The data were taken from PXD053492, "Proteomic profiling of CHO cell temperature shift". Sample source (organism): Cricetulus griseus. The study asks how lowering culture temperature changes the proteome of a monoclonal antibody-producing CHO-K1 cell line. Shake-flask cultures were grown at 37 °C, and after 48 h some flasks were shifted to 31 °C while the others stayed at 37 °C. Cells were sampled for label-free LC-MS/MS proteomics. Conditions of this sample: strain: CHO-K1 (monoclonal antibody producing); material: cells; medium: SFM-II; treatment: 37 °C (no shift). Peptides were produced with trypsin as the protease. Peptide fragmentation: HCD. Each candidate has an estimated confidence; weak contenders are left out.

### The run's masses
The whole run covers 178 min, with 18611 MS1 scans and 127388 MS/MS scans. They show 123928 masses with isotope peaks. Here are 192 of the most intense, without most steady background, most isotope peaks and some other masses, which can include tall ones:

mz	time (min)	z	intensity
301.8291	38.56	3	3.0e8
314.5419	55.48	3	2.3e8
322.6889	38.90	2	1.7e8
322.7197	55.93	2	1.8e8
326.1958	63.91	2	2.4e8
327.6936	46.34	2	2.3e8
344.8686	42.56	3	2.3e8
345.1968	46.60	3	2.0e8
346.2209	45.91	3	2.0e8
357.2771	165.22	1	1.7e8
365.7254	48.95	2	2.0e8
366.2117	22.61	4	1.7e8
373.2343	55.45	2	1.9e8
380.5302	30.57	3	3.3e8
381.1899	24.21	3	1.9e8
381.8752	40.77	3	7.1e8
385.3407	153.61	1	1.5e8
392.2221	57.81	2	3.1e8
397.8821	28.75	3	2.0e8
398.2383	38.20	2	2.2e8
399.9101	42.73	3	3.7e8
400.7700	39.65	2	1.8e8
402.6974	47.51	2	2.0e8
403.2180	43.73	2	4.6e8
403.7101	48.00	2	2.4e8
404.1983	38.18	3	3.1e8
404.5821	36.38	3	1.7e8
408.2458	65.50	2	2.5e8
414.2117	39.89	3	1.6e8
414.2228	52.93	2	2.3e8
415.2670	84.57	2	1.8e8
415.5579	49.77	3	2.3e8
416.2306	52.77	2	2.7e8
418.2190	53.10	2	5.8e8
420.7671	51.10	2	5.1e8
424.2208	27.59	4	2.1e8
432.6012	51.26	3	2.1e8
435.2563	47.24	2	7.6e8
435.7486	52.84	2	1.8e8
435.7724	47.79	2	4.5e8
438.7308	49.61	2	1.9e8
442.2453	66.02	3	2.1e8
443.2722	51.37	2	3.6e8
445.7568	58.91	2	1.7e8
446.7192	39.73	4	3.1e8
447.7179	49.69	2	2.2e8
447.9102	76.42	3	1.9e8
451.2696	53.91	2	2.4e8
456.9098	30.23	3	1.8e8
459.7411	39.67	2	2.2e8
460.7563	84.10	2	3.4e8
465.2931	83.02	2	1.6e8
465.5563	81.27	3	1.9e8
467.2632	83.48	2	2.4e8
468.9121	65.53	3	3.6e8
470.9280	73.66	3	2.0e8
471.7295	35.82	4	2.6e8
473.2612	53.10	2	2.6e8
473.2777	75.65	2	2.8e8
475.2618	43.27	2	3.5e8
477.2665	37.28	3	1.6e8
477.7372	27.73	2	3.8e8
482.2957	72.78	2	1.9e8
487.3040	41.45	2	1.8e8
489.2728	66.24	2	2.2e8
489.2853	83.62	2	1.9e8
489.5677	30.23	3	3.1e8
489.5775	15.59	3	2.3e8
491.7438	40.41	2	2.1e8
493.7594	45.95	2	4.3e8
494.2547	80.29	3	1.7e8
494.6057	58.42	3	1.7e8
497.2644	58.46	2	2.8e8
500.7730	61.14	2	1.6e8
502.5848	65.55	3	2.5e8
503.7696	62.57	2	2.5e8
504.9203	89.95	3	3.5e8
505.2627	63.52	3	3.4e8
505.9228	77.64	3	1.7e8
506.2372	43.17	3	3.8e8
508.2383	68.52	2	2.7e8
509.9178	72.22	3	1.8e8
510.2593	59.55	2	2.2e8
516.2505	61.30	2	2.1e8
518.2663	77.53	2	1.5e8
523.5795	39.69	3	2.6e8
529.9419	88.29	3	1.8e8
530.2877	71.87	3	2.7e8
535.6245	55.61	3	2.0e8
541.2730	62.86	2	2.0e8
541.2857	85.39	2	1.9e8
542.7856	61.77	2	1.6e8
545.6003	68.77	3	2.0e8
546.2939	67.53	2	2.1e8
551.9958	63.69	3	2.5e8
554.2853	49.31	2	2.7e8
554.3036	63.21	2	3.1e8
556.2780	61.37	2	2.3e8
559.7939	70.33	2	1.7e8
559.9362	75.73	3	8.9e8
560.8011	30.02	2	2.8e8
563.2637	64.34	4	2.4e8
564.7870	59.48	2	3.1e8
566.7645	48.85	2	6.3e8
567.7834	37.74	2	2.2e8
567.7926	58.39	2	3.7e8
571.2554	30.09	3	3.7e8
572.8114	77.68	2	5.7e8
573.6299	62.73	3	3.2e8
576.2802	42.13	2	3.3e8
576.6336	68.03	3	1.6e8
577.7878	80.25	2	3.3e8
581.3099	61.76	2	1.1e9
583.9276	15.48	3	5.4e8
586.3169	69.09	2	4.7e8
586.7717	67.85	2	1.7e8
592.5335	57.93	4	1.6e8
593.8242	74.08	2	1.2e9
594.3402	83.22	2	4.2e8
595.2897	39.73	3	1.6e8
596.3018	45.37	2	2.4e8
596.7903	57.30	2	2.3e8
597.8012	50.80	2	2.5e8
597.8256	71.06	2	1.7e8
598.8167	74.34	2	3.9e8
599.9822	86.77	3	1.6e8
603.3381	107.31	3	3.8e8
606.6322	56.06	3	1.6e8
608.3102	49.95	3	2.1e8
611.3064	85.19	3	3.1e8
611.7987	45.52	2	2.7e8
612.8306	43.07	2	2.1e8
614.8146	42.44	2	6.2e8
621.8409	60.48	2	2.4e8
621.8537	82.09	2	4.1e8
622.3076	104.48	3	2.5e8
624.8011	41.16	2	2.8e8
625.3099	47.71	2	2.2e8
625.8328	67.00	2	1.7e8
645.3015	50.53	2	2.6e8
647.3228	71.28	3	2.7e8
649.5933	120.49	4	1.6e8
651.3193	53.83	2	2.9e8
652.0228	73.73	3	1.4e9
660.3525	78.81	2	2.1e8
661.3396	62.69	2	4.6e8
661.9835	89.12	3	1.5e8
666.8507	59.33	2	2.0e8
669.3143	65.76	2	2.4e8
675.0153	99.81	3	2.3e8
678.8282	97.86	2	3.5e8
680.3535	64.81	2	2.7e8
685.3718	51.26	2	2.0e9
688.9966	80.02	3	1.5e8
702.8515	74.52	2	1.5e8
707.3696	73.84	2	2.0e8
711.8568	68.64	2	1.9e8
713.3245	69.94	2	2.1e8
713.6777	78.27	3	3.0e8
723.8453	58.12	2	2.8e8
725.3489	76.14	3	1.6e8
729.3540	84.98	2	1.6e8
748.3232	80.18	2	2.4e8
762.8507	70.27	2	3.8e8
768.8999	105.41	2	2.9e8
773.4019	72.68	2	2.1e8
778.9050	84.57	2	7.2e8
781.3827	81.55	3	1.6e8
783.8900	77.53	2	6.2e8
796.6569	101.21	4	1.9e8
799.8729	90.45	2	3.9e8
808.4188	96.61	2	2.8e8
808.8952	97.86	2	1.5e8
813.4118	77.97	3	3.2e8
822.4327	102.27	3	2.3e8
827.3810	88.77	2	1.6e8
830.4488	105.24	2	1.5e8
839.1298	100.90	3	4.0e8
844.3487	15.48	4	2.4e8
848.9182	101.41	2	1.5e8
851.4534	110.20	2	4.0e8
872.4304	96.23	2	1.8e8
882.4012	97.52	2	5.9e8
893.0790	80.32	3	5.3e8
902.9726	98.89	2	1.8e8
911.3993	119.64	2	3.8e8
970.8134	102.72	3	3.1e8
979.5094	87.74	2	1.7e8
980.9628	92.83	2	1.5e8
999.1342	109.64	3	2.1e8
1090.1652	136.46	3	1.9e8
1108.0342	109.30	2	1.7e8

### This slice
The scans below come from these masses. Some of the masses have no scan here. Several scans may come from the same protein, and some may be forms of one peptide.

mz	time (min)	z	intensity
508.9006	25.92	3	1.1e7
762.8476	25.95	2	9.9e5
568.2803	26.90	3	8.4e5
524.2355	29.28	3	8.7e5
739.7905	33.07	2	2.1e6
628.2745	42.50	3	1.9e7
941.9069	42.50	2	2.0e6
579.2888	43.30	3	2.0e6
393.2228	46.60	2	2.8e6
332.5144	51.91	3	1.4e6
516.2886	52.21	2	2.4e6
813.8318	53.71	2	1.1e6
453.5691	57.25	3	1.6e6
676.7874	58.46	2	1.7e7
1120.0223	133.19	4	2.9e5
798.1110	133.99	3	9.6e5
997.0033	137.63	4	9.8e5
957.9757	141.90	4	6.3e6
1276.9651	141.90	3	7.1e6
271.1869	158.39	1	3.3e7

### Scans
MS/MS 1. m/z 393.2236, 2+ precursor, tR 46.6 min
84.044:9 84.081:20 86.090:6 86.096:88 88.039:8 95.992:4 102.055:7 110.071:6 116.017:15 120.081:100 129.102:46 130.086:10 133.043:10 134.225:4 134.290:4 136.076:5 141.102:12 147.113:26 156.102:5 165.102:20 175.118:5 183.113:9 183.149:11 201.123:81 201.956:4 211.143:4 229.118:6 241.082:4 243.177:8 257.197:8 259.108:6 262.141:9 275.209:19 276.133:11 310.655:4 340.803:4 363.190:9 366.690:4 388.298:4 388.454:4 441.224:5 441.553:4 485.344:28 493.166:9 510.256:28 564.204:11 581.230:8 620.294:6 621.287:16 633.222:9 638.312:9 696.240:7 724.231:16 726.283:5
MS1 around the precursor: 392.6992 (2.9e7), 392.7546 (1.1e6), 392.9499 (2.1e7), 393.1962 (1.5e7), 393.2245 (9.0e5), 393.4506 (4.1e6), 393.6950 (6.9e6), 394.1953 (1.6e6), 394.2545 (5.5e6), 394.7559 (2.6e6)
Candidates: unidentified

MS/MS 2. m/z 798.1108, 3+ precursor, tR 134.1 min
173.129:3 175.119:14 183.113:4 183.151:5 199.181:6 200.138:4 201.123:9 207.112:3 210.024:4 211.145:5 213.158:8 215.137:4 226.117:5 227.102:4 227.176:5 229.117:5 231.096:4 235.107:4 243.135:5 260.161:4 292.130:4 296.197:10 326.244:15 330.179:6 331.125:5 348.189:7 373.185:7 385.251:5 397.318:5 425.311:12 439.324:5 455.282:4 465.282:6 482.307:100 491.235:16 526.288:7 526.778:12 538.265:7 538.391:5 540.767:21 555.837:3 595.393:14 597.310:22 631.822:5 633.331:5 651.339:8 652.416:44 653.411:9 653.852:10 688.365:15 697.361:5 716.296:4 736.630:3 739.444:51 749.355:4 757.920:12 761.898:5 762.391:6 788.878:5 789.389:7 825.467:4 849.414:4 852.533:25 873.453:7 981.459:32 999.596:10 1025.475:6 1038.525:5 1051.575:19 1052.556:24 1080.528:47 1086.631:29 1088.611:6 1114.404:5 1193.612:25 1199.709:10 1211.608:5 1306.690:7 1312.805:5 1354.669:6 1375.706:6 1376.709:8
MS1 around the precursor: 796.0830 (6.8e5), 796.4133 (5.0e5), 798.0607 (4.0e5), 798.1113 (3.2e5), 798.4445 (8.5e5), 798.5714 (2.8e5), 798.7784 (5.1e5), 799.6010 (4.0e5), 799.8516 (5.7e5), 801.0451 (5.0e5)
Candidates:
  ETAHVISNEVIISFLSGLPPLR (0.98)
Peak labels: y1 = 175.12 | y3 = 385.25 | y4 = 482.31 | y5 = 595.39 | y6 = 652.42 | y7 = 739.44 | y8 = 852.53 | y9 = 999.60 | y10 = 1086.63 | y11 = 1199.71 | y12 = 1312.81 | b2 = 231.10 | b5 = 538.27 | b6 = 651.34 | b9 = 981.46 | b9++ = 491.24 | b10 = 1080.53 | b10++ = 540.77 | b11 = 1193.61 | b11++ = 597.31 | b12 = 1306.69 | b12++ = 653.85 | b13++ = 697.36 | y4-NH3 = 465.28 | b6-H2O = 633.33 | b13-H2O = 1375.71 | b13-NH3 = 1376.71 | b13-H2O++ = 688.37 | b14-H2O++ = 761.90 | b14-NH3++ = 762.39 | IS-CO internal = 173.13 | IS-H2O internal = 183.11 | LP-CO internal = 183.15 | II-CO internal = 199.18 | IS internal = 201.12 | SF-CO internal = 207.11 | LP internal = 211.15 | VI internal = 213.16 | II internal = 227.18 | EV internal = 229.12 | SF internal = 235.11 | VII internal = 326.24 | ISF-H2O internal = 330.18 | SNE internal = 331.13 | ISF internal = 348.19 | EVII internal = 455.28

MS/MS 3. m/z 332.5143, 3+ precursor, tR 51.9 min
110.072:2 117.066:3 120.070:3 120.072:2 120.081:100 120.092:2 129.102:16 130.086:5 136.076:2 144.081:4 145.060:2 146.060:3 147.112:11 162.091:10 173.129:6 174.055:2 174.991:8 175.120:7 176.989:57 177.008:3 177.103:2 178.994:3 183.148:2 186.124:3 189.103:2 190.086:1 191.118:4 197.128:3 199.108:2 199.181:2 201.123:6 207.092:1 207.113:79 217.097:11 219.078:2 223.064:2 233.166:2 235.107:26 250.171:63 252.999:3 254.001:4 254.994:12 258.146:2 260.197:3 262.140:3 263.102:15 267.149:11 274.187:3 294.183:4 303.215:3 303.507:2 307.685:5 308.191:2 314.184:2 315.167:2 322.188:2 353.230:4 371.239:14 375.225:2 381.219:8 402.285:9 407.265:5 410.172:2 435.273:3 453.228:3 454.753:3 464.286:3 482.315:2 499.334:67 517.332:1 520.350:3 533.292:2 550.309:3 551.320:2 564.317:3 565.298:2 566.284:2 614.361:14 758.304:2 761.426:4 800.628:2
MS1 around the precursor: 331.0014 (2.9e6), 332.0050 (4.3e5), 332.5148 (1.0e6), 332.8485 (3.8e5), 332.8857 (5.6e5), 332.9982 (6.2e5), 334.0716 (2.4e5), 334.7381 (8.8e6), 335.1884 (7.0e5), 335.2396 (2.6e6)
Candidates:
  SFFDPVRK (0.99)
Peak labels: y1 = 147.11 | y2 = 303.22 | y3 = 402.29 | y4 = 499.33 | y4++ = 250.17 | y5 = 614.36 | y5++ = 307.69 | y6 = 761.43 | y6++ = 381.22 | y7++ = 454.75 | y7+++ = 303.51 | b2 = 235.11 | y1-H2O = 129.10 | y1-NH3 = 130.09 | b2-H2O = 217.10 | a2 = 207.11 | PV internal = 197.13 | FD internal = 263.10 | PVR internal = 353.23 | FFD internal = 410.17 | F immonium = 120.08

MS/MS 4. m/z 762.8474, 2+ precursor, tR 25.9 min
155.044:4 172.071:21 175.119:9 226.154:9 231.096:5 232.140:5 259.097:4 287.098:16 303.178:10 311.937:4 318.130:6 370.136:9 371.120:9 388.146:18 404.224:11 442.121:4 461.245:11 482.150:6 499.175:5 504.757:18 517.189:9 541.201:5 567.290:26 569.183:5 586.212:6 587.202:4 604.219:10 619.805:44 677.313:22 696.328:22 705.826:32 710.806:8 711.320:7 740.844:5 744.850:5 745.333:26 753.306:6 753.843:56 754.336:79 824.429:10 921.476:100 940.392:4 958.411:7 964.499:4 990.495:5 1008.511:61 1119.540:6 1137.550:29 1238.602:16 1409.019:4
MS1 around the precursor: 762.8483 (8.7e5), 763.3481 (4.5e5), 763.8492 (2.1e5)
Candidates:
  NGDTESPKEYTAGR (0.99)
Peak labels: y1 = 175.12 | y2 = 232.14 | y3 = 303.18 | y4 = 404.22 | y5 = 567.29 | y6 = 696.33 | y7 = 824.43 | y8 = 921.48 | y8++ = 461.25 | y9 = 1008.51 | y9++ = 504.76 | y10 = 1137.55 | y11 = 1238.60 | y11++ = 619.81 | y12++ = 677.31 | y13++ = 705.83 | b2 = 172.07 | b3 = 287.10 | b4 = 388.15 | b5 = 517.19 | b6 = 604.22 | b9 = 958.41 | y9-H2O = 990.50 | y10-H2O = 1119.54 | b2-NH3 = 155.04 | b4-H2O = 370.14 | b4-NH3 = 371.12 | b5-H2O = 499.18 | b6-H2O = 586.21 | b6-NH3 = 587.20 | b9-H2O = 940.39 | parent-H2O++ = 753.84 | parent-NH3++ = 754.34 | PK internal = 226.15 | TE internal = 231.10 | TES internal = 318.13

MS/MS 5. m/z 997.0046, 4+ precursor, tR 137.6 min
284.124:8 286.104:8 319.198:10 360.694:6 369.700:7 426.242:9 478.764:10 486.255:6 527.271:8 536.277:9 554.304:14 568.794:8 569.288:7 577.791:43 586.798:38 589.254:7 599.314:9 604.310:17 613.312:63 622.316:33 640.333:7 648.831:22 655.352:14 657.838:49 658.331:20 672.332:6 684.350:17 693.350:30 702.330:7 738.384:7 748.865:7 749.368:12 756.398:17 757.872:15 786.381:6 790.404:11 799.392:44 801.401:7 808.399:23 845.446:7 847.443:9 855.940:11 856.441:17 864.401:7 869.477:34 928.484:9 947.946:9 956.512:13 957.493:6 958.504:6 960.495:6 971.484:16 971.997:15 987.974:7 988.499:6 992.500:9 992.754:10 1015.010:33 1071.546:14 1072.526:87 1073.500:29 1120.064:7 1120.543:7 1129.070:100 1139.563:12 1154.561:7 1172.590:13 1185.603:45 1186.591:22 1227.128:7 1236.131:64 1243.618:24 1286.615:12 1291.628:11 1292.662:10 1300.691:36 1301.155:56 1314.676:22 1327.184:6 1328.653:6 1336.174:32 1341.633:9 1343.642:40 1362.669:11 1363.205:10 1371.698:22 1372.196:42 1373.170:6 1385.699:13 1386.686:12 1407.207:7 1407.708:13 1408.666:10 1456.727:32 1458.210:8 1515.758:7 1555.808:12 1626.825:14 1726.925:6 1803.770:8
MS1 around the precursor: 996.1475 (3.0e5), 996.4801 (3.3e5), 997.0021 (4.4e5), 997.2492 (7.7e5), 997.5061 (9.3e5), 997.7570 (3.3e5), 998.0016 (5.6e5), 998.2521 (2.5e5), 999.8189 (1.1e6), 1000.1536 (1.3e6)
Candidates:
  RTGPAATTLSDTAAAETLIDSSEVAVIGFFKDVESDTAK (0.99)
Peak labels: y3 = 319.20 | y7 = 749.37 | y8 = 864.40 | y9 = 992.50 | y10 = 1139.56 | y11 = 1286.62 | y12 = 1343.64 | y12++ = 672.33 | y13 = 1456.73 | y13+++ = 486.26 | y14 = 1555.81 | y15 = 1626.83 | y18++ = 971.48 | y19++ = 1015.01 | y20++ = 1072.53 | y21++ = 1129.07 | y22++ = 1185.60 | y23++ = 1236.13 | y25++ = 1336.17 | y26++ = 1371.70 | y27++ = 1407.21 | b6 = 554.30 | b7 = 655.35 | b8 = 756.40 | b9 = 869.48 | b10 = 956.51 | b10++ = 478.76 | b11 = 1071.55 | b11++ = 536.28 | b12 = 1172.59 | b12++ = 586.80 | b13 = 1243.62 | b13++ = 622.32 | b14 = 1314.68 | b14++ = 657.84 | b15 = 1385.70 | b15++ = 693.35 | b16++ = 757.87 | b17++ = 808.40 | y21-H2O++ = 1120.06 | y21-NH3++ = 1120.54 | y23-H2O++ = 1227.13 | y24-H2O++ = 1291.63 | y25-H2O++ = 1327.18 | y26-H2O++ = 1362.67 | b8-H2O = 738.38 | b8-H2O++ = 369.70 | b9-H2O++ = 426.24 | b11-H2O++ = 527.27 | b12-H2O = 1154.56 | b12-H2O++ = 577.79 | b13-H2O++ = 613.31 | b14-H2O++ = 648.83 | b15-H2O++ = 684.35 | b16-H2O++ = 748.87 | b17-H2O++ = 799.39 | b18-H2O++ = 855.94 | b18-NH3++ = 856.44 | parent-NH3++++ = 992.75 | y26++ isotope = 1372.20 | y27++ isotope = 1407.71

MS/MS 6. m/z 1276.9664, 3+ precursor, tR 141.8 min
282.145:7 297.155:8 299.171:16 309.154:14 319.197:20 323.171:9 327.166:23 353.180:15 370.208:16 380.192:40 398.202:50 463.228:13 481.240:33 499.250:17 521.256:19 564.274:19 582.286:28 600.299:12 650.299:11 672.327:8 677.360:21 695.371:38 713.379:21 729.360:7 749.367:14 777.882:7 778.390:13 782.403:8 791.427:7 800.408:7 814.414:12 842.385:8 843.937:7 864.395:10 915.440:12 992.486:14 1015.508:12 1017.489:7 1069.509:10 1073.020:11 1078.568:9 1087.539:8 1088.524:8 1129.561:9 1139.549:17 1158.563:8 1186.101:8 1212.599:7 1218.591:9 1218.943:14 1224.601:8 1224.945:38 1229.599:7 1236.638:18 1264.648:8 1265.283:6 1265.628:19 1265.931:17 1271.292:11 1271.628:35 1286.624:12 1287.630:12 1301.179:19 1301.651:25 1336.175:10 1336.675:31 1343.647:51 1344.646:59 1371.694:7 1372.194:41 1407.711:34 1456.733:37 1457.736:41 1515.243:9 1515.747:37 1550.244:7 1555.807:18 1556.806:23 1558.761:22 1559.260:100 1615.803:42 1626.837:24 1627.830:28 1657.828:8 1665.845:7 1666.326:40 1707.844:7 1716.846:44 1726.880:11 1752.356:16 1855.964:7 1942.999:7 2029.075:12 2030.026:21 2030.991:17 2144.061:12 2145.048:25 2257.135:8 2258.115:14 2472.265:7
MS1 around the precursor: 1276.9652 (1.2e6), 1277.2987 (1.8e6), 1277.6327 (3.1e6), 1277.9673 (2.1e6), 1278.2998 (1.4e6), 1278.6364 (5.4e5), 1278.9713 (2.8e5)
Against scan 5, the neutral mass is about 156.11 Da lighter. Shared peaks include that scan's y11, y12, y12++, y13, y14, y15, y25++ and y26++. Shifted by that mass: that scan's b6 to 398.20 (b5 here), b7 to 499.25 (b6 here), b8 to 600.30 (b7 here), b9 to 713.38 (b8 here), b10 to 800.41 (b9 here).
Candidates:
  TGPAATTLSDTAAAETLIDSSEVAVIGFFKDVESDTAK (0.99)
Peak labels: y3 = 319.20 | y5 = 521.26 | y6 = 650.30 | y7 = 749.37 | y8 = 864.40 | y9 = 992.49 | y10 = 1139.55 | y11 = 1286.62 | y12 = 1343.65 | y12++ = 672.33 | y13 = 1456.73 | y14 = 1555.81 | y15 = 1626.84 | y20 = 2144.06 | y21 = 2257.14 | y25++ = 1336.18 | y26++ = 1371.69 | y28++ = 1457.74 | y29++ = 1515.24 | y30++ = 1558.76 | b4 = 327.17 | b5 = 398.20 | b6 = 499.25 | b7 = 600.30 | b8 = 713.38 | b9 = 800.41 | b10 = 915.44 | b13 = 1158.56 | b14 = 1229.60 | y30-NH3++ = 1550.24 | y33-NH3++ = 1707.84 | b4-H2O = 309.15 | b5-H2O = 380.19 | b6-H2O = 481.24 | b7-H2O = 582.29 | b8-H2O = 695.37 | b9-H2O = 782.40 | b12-H2O = 1069.51 | a4 = 299.17 | a5 = 370.21 | parent-NH3+++ = 1271.29 | GPAA internal = 297.16 | parent-NH3+++ isotope = 1271.63 | y11 isotope = 1287.63 | y12 isotope = 1344.65 | y14 isotope = 1556.81 | y15 isotope = 1627.83 | y20 isotope = 2145.05

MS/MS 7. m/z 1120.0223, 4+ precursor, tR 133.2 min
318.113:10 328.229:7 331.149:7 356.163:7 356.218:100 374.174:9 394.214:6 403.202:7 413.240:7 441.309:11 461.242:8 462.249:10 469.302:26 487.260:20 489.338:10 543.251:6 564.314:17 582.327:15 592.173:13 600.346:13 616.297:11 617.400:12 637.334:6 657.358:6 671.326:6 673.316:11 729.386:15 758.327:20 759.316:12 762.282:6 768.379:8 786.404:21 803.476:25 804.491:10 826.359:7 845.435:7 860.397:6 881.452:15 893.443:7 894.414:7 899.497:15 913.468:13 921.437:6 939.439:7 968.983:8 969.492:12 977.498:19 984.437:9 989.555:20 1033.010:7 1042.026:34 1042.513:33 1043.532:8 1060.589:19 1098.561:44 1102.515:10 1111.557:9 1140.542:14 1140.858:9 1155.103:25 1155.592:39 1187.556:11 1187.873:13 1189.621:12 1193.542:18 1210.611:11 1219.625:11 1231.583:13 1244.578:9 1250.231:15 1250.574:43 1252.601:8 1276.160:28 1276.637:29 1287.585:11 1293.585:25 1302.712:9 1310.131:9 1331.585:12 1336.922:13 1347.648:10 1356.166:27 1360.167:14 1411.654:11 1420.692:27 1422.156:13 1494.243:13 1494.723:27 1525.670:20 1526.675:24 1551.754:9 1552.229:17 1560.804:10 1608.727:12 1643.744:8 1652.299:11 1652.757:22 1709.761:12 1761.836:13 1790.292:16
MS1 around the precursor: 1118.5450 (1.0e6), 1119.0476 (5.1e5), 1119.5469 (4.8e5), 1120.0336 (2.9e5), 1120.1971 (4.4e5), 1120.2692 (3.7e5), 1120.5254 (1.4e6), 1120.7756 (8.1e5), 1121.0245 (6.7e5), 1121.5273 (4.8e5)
Candidates:
  LLEIMEGLC(cam)DSNDFEC(cam)NQLLEQHEEQLEAWWQTLKK (0.99)
Peak labels: y4 = 489.34 | y5 = 617.40 | y6 = 803.48 | y7 = 989.56 | y8 = 1060.59 | y9 = 1189.62 | y10 = 1302.71 | y14++ = 913.47 | y15++ = 977.50 | y16++ = 1042.03 | y17++ = 1098.56 | y18++ = 1155.10 | y20++ = 1276.16 | y21++ = 1356.17 | y22++ = 1420.69 | y23++ = 1494.24 | y24++ = 1551.75 | y25++ = 1608.73 | y26++ = 1652.30 | y27++ = 1709.76 | y28+++ = 1193.54 | y30+++ = 1250.23 | y32+++ = 1336.92 | b3 = 356.22 | b4 = 469.30 | b5 = 600.35 | b6 = 729.39 | b7 = 786.40 | b8 = 899.50 | y15-NH3++ = 968.98 | y16-H2O++ = 1033.01 | y19-NH3++ = 1210.61 | y21-NH3++ = 1347.65 | y22-H2O++ = 1411.65 | y26-NH3++ = 1643.74 | b5-H2O = 582.33 | a3 = 328.23 | a4 = 441.31 | MEG internal = 318.11 | EIM-H2O internal = 356.16 | EIM internal = 374.17 | LEIM internal = 487.26 | y15-NH3++ isotope = 969.49 | y30+++ isotope = 1250.57

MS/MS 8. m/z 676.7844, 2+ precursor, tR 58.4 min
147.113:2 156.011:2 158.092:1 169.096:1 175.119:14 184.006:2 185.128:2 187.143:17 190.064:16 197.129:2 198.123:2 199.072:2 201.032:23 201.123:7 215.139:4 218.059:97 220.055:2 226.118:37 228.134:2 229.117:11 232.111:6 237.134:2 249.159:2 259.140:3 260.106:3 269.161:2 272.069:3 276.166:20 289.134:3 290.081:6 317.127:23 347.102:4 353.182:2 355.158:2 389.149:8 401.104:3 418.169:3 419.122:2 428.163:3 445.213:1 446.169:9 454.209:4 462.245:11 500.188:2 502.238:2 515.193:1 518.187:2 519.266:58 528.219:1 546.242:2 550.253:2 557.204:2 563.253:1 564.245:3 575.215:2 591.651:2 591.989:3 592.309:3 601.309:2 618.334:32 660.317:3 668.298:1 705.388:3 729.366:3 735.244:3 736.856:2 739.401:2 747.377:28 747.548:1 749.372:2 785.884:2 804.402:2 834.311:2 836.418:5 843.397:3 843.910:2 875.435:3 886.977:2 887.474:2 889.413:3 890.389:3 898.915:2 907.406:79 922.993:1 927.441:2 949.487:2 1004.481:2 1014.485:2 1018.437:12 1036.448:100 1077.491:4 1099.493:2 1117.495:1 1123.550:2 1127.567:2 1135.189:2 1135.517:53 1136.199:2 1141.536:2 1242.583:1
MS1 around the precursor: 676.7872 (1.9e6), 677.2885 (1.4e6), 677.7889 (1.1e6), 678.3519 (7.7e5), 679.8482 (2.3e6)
Candidates:
  GC(cam)VEC(cam)EVGWTR (0.99)
Peak labels: y1 = 175.12 | y2 = 276.17 | y3 = 462.25 | y4 = 519.27 | y5 = 618.33 | y6 = 747.38 | y7 = 907.41 | y7++ = 454.21 | y8 = 1036.45 | y9 = 1135.52 | b2 = 218.06 | b3 = 317.13 | b4 = 446.17 | b6 = 735.24 | b7 = 834.31 | y1-NH3 = 158.09 | y2-NH3 = 259.14 | y4-NH3 = 502.24 | y5-NH3 = 601.31 | y6-H2O = 729.37 | y8-H2O = 1018.44 | b4-H2O = 428.16 | a2 = 190.06 | a3 = 289.13 | VE-CO internal = 201.12 | VE internal = 229.12 | C(cam)V-CO internal = 232.11 | C(cam)V internal = 260.11 | EC(cam)-H2O internal = 272.07 | EC(cam) internal = 290.08 | C(cam)VE internal = 389.15 | EC(cam)E internal = 419.12 | VEC(cam)E internal = 518.19

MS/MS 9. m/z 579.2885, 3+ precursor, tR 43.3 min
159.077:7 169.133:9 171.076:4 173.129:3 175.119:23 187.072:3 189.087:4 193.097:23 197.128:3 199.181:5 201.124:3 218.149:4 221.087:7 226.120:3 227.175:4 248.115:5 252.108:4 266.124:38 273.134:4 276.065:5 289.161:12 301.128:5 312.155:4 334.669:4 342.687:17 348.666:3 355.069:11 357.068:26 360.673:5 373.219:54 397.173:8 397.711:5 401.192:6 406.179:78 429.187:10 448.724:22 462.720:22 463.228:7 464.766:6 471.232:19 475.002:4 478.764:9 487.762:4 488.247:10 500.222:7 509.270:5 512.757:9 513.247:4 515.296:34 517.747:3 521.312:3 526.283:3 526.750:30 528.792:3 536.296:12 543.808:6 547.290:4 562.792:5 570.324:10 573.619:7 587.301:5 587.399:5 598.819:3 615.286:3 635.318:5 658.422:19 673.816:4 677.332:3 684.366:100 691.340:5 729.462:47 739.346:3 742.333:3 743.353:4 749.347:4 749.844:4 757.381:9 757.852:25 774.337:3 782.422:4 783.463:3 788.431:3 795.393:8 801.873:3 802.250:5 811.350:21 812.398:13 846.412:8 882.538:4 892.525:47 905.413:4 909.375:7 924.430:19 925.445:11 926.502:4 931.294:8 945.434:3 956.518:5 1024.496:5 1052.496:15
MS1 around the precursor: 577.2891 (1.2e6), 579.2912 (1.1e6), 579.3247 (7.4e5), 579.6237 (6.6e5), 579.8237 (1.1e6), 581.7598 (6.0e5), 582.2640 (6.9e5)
Candidates:
  ERIHC(cam)DLQPVDPTR (0.99)
Peak labels: y1 = 175.12 | y3 = 373.22 | y4 = 488.25 | y6 = 684.37 | y6++ = 342.69 | b4 = 536.30 | b5++ = 348.67 | b6 = 811.35 | b6++ = 406.18 | b7 = 924.43 | b7++ = 462.72 | b8 = 1052.50 | b8++ = 526.75 | y7-NH3 = 795.39 | y7-H2O++ = 397.71 | b6-H2O++ = 397.17 | b8-H2O++ = 517.75 | b11-NH3++ = 673.82 | a8 = 1024.50 | parent-NH3+++ = 573.62 | PVD internal = 312.16

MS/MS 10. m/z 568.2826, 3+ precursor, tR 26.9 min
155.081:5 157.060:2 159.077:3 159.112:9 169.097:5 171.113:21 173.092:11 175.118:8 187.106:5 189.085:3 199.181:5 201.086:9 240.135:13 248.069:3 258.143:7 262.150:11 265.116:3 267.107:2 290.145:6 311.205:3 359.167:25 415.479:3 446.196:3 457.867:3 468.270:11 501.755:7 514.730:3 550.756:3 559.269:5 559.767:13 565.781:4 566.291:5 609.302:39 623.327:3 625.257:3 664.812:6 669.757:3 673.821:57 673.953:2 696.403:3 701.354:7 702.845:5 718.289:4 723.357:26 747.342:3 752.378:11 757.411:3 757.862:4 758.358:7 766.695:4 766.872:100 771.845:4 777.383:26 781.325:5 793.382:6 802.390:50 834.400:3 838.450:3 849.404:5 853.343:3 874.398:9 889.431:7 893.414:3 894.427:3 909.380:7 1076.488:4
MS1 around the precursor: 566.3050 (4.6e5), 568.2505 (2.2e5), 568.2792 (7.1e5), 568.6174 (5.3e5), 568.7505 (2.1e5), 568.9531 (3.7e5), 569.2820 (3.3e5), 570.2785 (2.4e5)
Candidates:
  VASVESQGQEVSGNRR (0.99)
Peak labels: y1 = 175.12 | y9++ = 501.76 | y10++ = 565.78 | y11++ = 609.30 | y12++ = 673.82 | y13++ = 723.36 | y14++ = 766.87 | y15++ = 802.39 | b2 = 171.11 | b3 = 258.14 | b8 = 758.36 | y12-H2O++ = 664.81 | y14-H2O++ = 757.86 | y15-H2O++ = 793.38 | b3-H2O = 240.14 | AS internal = 159.08 | SV-CO internal = 159.11 | SV-H2O internal = 169.10 | SV internal = 187.11

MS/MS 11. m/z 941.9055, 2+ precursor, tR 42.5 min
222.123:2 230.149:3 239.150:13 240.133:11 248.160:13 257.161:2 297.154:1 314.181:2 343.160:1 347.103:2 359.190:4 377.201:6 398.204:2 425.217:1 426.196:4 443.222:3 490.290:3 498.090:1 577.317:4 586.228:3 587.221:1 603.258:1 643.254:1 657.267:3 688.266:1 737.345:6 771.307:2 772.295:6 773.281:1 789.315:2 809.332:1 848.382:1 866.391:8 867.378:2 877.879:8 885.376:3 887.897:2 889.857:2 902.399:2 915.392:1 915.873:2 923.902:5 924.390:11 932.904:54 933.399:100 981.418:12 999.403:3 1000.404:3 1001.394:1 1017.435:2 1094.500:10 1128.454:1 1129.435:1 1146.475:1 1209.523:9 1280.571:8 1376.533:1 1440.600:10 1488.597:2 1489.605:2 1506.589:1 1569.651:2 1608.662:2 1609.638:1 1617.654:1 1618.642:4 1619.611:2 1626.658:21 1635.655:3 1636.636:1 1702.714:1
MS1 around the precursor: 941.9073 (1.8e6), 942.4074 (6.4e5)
Candidates:
  QKGEC(cam)ADIDEC(cam)SLETK (0.99)
Peak labels: y2 = 248.16 | y3 = 377.20 | y4 = 490.29 | y5 = 577.32 | y6 = 737.35 | y7 = 866.39 | y8 = 981.42 | y9 = 1094.50 | y10 = 1209.52 | y11 = 1280.57 | y12 = 1440.60 | y13 = 1569.65 | y14 = 1626.66 | y15++ = 877.88 | b2 = 257.16 | b3 = 314.18 | b4 = 443.22 | b5 = 603.26 | b7 = 789.32 | b8 = 902.40 | b9 = 1017.44 | b10 = 1146.48 | b14 = 1635.66 | y2-H2O = 230.15 | y3-H2O = 359.19 | y7-H2O = 848.38 | y14-H2O = 1608.66 | y14-NH3 = 1609.64 | b2-H2O = 239.15 | b2-NH3 = 240.13 | b3-NH3 = 297.15 | b4-H2O = 425.22 | b4-NH3 = 426.20 | b5-NH3 = 586.23 | b6-NH3 = 657.27 | b7-H2O = 771.31 | b7-NH3 = 772.30 | b8-NH3 = 885.38 | b9-H2O = 999.40 | b9-NH3 = 1000.40 | b10-H2O = 1128.45 | b10-NH3 = 1129.44 | b12-H2O++ = 688.27 | b13-H2O = 1488.60 | b13-NH3 = 1489.61 | b14-H2O = 1617.65 | b14-NH3 = 1618.64 | b14-H2O++ = 809.33 | parent-H2O++ = 932.90 | parent-NH3++ = 933.40 | GEC(cam) internal = 347.10

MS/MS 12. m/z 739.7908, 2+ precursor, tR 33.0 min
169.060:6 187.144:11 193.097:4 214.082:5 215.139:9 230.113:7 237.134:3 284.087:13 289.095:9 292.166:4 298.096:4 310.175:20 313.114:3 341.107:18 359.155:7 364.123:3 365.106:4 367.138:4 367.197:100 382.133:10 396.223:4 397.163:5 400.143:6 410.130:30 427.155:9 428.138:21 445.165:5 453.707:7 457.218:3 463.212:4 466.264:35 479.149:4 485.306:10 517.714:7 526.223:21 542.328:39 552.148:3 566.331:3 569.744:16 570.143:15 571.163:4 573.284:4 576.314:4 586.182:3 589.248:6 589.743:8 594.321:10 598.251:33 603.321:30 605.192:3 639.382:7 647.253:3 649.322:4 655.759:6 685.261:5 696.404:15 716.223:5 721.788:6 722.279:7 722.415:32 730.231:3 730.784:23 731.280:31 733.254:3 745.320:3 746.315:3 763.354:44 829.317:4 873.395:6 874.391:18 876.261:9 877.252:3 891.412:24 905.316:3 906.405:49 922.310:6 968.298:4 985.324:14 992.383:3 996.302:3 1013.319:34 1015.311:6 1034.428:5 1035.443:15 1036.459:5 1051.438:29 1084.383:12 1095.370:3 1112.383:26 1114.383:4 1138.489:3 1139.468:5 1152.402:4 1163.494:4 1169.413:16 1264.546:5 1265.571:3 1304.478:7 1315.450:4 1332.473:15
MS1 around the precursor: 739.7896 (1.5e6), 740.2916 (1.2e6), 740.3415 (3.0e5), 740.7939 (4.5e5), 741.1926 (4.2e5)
Candidates:
  (pyro)-QGDGSC(cam)QC(cam)HVGYK (0.99)
Peak labels: y2 = 310.18 | y3 = 367.20 | y4 = 466.26 | y5 = 603.32 | y6 = 763.35 | y7 = 891.41 | y8 = 1051.44 | y8++ = 526.22 | y9 = 1138.49 | y9++ = 569.74 | y10++ = 598.25 | y11++ = 655.76 | b2 = 169.06 | b3 = 284.09 | b4 = 341.11 | b5 = 428.14 | b7 = 716.22 | b8 = 876.26 | b9 = 1013.32 | b10 = 1112.38 | b11 = 1169.41 | b12 = 1332.47 | y2-H2O = 292.17 | y6-NH3 = 746.32 | y7-NH3 = 874.39 | y8-NH3 = 1034.43 | y8-NH3++ = 517.71 | y10-H2O++ = 589.25 | y10-NH3++ = 589.74 | y11-NH3++ = 647.25 | b5-H2O = 410.13 | b9-NH3 = 996.30 | b10-NH3 = 1095.37 | b12-NH3 = 1315.45 | a4 = 313.11 | a5 = 400.14 | a9 = 985.32 | a10 = 1084.38 | a12 = 1304.48 | parent-H2O++ = 730.78 | parent-NH3++ = 731.28 | HV internal = 237.13 | C(cam)Q internal = 289.10 | C(cam)H internal = 298.10 | C(cam)HV internal = 397.16 | HVGY internal = 457.22 | C(cam)QC(cam)H internal = 586.18
Likely interfering peptide: TLTQEPC(cam)SASQTR [z=2] - b2 = 215.14 | b5 = 573.28 | y6 = 649.32 | y8 = 906.41 | y9 = 1035.44 | y11 = 1264.55

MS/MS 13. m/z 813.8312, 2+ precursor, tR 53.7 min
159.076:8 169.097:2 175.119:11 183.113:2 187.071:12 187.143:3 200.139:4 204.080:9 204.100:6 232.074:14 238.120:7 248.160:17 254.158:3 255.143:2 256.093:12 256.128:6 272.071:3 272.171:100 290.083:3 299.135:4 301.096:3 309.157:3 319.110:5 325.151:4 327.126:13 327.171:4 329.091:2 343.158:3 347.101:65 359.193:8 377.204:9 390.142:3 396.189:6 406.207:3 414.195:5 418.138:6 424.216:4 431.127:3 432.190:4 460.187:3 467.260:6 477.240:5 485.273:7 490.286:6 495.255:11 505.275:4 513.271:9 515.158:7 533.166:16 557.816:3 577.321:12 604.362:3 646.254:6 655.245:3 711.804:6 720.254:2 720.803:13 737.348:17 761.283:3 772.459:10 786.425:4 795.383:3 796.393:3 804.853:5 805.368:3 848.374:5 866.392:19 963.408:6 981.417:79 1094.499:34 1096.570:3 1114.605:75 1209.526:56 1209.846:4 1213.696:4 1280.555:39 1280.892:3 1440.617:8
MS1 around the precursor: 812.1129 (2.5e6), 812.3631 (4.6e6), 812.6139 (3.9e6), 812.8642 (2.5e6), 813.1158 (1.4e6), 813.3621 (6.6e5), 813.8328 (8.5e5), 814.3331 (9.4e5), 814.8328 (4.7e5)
Relative to scan 11, the neutral mass is about 256.15 Da lighter. The peaks in common include scan 11's y4, y5, y6, y7, y8, y9, y10 and y11. Moved by the same mass: that scan's b4 to 187.07 (b2 here), b5 to 347.10 (b3 here), b7 to 533.17 (b5 here), b8 to 646.25 (b6 here), b9 to 761.28 (b7 here).
Candidates:
  GEC(cam)ADIDEC(cam)SLETK (0.99)
Peak labels: y2 = 248.16 | y3 = 377.20 | y4 = 490.29 | y5 = 577.32 | y6 = 737.35 | y7 = 866.39 | y8 = 981.42 | y9 = 1094.50 | y10 = 1209.53 | y11 = 1280.56 | y12++ = 720.80 | b2 = 187.07 | b3 = 347.10 | b4 = 418.14 | b5 = 533.17 | b6 = 646.25 | b7 = 761.28 | y3-H2O = 359.19 | y7-H2O = 848.37 | y8-H2O = 963.41 | y12-H2O++ = 711.80 | b3-H2O = 329.09 | b5-H2O = 515.16 | a2 = 159.08 | a3 = 319.11 | a4 = 390.14 | C(cam)A-CO internal = 204.08 | C(cam)A internal = 232.07 | EC(cam)-H2O internal = 272.07 | EC(cam) internal = 290.08 | C(cam)ADI internal = 460.19

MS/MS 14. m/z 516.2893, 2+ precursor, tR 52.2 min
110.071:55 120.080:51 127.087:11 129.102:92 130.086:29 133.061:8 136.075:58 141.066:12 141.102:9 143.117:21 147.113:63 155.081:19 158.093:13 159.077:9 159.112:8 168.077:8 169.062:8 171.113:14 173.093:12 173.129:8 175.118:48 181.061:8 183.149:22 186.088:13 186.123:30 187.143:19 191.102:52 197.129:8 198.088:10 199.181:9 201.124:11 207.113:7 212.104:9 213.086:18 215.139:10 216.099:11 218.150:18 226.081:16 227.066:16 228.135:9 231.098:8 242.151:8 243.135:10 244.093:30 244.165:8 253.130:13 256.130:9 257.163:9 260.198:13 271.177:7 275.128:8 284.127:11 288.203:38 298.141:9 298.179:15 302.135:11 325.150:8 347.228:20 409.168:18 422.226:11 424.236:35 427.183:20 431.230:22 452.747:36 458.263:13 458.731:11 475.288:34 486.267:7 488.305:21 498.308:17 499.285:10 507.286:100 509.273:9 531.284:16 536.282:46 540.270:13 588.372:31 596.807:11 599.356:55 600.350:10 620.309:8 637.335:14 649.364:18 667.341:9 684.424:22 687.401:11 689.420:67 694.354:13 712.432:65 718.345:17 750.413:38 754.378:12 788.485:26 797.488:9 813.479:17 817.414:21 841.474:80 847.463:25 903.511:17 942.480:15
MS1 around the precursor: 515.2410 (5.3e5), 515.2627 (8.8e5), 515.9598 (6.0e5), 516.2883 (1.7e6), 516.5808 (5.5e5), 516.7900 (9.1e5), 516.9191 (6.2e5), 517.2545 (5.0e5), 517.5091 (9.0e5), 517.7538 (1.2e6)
Candidates:
  QDVTIQSLK (0.99)
Peak labels: y1 = 147.11 | y2 = 260.20 | y3 = 347.23 | y4 = 475.29 | y5 = 588.37 | y6 = 689.42 | y7 = 788.49 | y8 = 903.51 | b2 = 244.09 | y1-H2O = 129.10 | y1-NH3 = 130.09 | y4-NH3 = 458.26 | b2-H2O = 226.08 | b2-NH3 = 227.07 | b3-H2O = 325.15 | b4-NH3 = 427.18 | b5-NH3 = 540.27 | b6-H2O = 667.34 | b7-H2O = 754.38 | a2 = 216.10 | parent-H2O++ = 507.29
Likely interfering peptide: ANPIQGFSAK [z=2] - b2 = 186.09 | y2 = 218.15 | y5 = 509.27 | y6 = 637.34 | y7 = 750.41 | y8 = 847.46

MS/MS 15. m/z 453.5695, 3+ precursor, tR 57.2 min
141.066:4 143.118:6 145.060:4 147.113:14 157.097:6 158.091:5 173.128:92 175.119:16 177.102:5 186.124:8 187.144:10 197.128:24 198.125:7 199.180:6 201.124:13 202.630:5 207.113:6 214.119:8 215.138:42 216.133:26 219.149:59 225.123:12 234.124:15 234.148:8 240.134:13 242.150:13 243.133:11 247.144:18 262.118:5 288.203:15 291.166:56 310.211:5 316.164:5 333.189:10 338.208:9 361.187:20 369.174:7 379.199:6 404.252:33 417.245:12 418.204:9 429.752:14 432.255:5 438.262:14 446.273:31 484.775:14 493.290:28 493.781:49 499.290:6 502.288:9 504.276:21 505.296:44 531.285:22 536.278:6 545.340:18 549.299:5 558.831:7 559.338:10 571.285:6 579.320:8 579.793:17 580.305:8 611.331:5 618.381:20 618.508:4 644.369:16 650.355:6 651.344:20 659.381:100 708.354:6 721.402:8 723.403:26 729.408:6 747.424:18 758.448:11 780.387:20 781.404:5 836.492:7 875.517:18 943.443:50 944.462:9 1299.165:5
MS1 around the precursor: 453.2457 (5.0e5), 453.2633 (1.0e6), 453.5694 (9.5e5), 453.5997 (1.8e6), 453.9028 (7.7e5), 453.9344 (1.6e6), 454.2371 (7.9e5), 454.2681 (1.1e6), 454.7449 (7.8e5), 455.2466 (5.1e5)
Candidates:
  SLSKYEFSEIR (0.99)
Peak labels: y1 = 175.12 | y2 = 288.20 | y3 = 417.25 | y4 = 504.28 | y5 = 651.34 | y6 = 780.39 | y7 = 943.44 | y8++ = 536.28 | y9++ = 579.79 | b2 = 201.12 | b5 = 579.32 | b6 = 708.35 | y1-NH3 = 158.09 | y9-NH3++ = 571.29 | a2 = 173.13 | SKY-H2O internal = 361.19 | SKY internal = 379.20
Likely interfering peptide: ELIQKELTIGSK [z=3] - y1 = 147.11 | b2 = 243.13 | y3 = 291.17 | y4 = 404.25 | y5 = 505.30 | y6 = 618.38 | y7 = 747.42 | y8 = 875.52

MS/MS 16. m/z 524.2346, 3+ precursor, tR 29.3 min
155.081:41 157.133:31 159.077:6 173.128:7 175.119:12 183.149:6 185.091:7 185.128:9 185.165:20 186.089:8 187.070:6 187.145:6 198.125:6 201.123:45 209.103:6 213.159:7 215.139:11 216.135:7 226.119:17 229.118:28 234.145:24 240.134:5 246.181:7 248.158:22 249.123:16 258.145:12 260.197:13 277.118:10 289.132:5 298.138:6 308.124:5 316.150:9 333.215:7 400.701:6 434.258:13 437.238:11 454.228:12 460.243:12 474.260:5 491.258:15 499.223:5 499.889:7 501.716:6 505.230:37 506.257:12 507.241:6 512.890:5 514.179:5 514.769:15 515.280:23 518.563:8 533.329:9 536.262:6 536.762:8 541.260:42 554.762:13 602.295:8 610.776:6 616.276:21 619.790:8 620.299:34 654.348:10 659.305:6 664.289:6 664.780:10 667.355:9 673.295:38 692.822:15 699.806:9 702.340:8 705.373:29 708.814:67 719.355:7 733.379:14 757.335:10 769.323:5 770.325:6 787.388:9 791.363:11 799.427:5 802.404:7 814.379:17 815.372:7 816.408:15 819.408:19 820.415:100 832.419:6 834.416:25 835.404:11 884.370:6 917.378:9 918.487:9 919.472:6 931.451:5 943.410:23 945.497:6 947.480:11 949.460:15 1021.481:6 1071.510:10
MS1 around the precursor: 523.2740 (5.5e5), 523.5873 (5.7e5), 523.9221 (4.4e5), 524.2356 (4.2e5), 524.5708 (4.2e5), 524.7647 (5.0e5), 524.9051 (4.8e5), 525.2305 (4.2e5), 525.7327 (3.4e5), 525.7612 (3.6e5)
Candidates:
  GPANC(cam)KEC(cam)ISGYSK (0.99)
Peak labels: y2 = 234.15 | y4 = 454.23 | y5 = 541.26 | y6 = 654.35 | y7 = 814.38 | y8 = 943.41 | y9 = 1071.51 | y9++ = 536.26 | y10++ = 616.28 | y11++ = 673.30 | y12++ = 708.81 | y13+++ = 505.23 | b2 = 155.08 | b3 = 226.12 | b7 = 757.34 | b8 = 917.38 | y2-H2O = 216.14 | y11-H2O++ = 664.29 | y11-NH3++ = 664.78 | y12-H2O++ = 699.81 | a3 = 198.13 | parent-NH3+++ = 518.56 | ISG-H2O internal = 240.13 | ISG internal = 258.15 | SGY internal = 308.12

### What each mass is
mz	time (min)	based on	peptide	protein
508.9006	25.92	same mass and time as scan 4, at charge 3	NGDTESPKEYTAGR	a variant or close relative of P4HB
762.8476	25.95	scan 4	NGDTESPKEYTAGR	a variant or close relative of P4HB
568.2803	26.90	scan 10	VASVESQGQEVSGNRR	Phosphodiesterase 4D interacting protein (myomegalin) (A0A8C2MZ62)
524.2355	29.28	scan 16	GPANC(cam)KEC(cam)ISGYSK	CRELD2
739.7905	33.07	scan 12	(pyro)-QGDGSC(cam)QC(cam)HVGYK	CRELD2
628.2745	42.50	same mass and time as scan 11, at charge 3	QKGEC(cam)ADIDEC(cam)SLETK	CRELD2
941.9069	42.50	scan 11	QKGEC(cam)ADIDEC(cam)SLETK	CRELD2
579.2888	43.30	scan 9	ERIHC(cam)DLQPVDPTR	Eng
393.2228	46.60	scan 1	not assigned	-
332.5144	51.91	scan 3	SFFDPVRK	Hells
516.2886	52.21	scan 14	QDVTIQSLK	Phosphodiesterase 4D interacting protein (myomegalin) (A0A8C2MZ62)
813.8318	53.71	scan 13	GEC(cam)ADIDEC(cam)SLETK	CRELD2
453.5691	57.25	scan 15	SLSKYEFSEIR	CRELD2
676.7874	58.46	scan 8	GC(cam)VEC(cam)EVGWTR	CRELD2
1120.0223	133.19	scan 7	LLEIMEGLC(cam)DSNDFEC(cam)NQLLEQHEEQLEAWWQTLKK	CRELD2
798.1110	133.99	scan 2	ETAHVISNEVIISFLSGLPPLR	Eng
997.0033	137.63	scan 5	RTGPAATTLSDTAAAETLIDSSEVAVIGFFKDVESDTAK	a variant or close relative of P4HB
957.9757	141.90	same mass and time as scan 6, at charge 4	TGPAATTLSDTAAAETLIDSSEVAVIGFFKDVESDTAK	a variant or close relative of P4HB
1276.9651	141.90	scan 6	TGPAATTLSDTAAAETLIDSSEVAVIGFFKDVESDTAK	a variant or close relative of P4HB
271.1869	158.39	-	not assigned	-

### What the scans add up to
- Scans 2 and 9: 2 peptides of Endoglin (Eng, A0A8C2MBV1). These scans cover residues 26-39 and 426-447 of its 663 residues.
- Scans 4, 5 and 6: 3 peptides of Protein disulfide-isomerase (P4HB, Q8R4U2) or of its close relatives.
- Scans 7, 8, 11, 12, 13, 15 and 16: 7 peptides of Protein disulfide isomerase CRELD2 (CRELD2, Q60438). These scans cover residues 63-109, 160-172, 212-222 and 269-298 of its 348 residues.
- Scans 10 and 14: 2 peptides of Phosphodiesterase 4D interacting protein (myomegalin) (LOC100772072, A0A8C2MZ62). These scans cover residues 409-417 and 972-987 of its 2482 residues.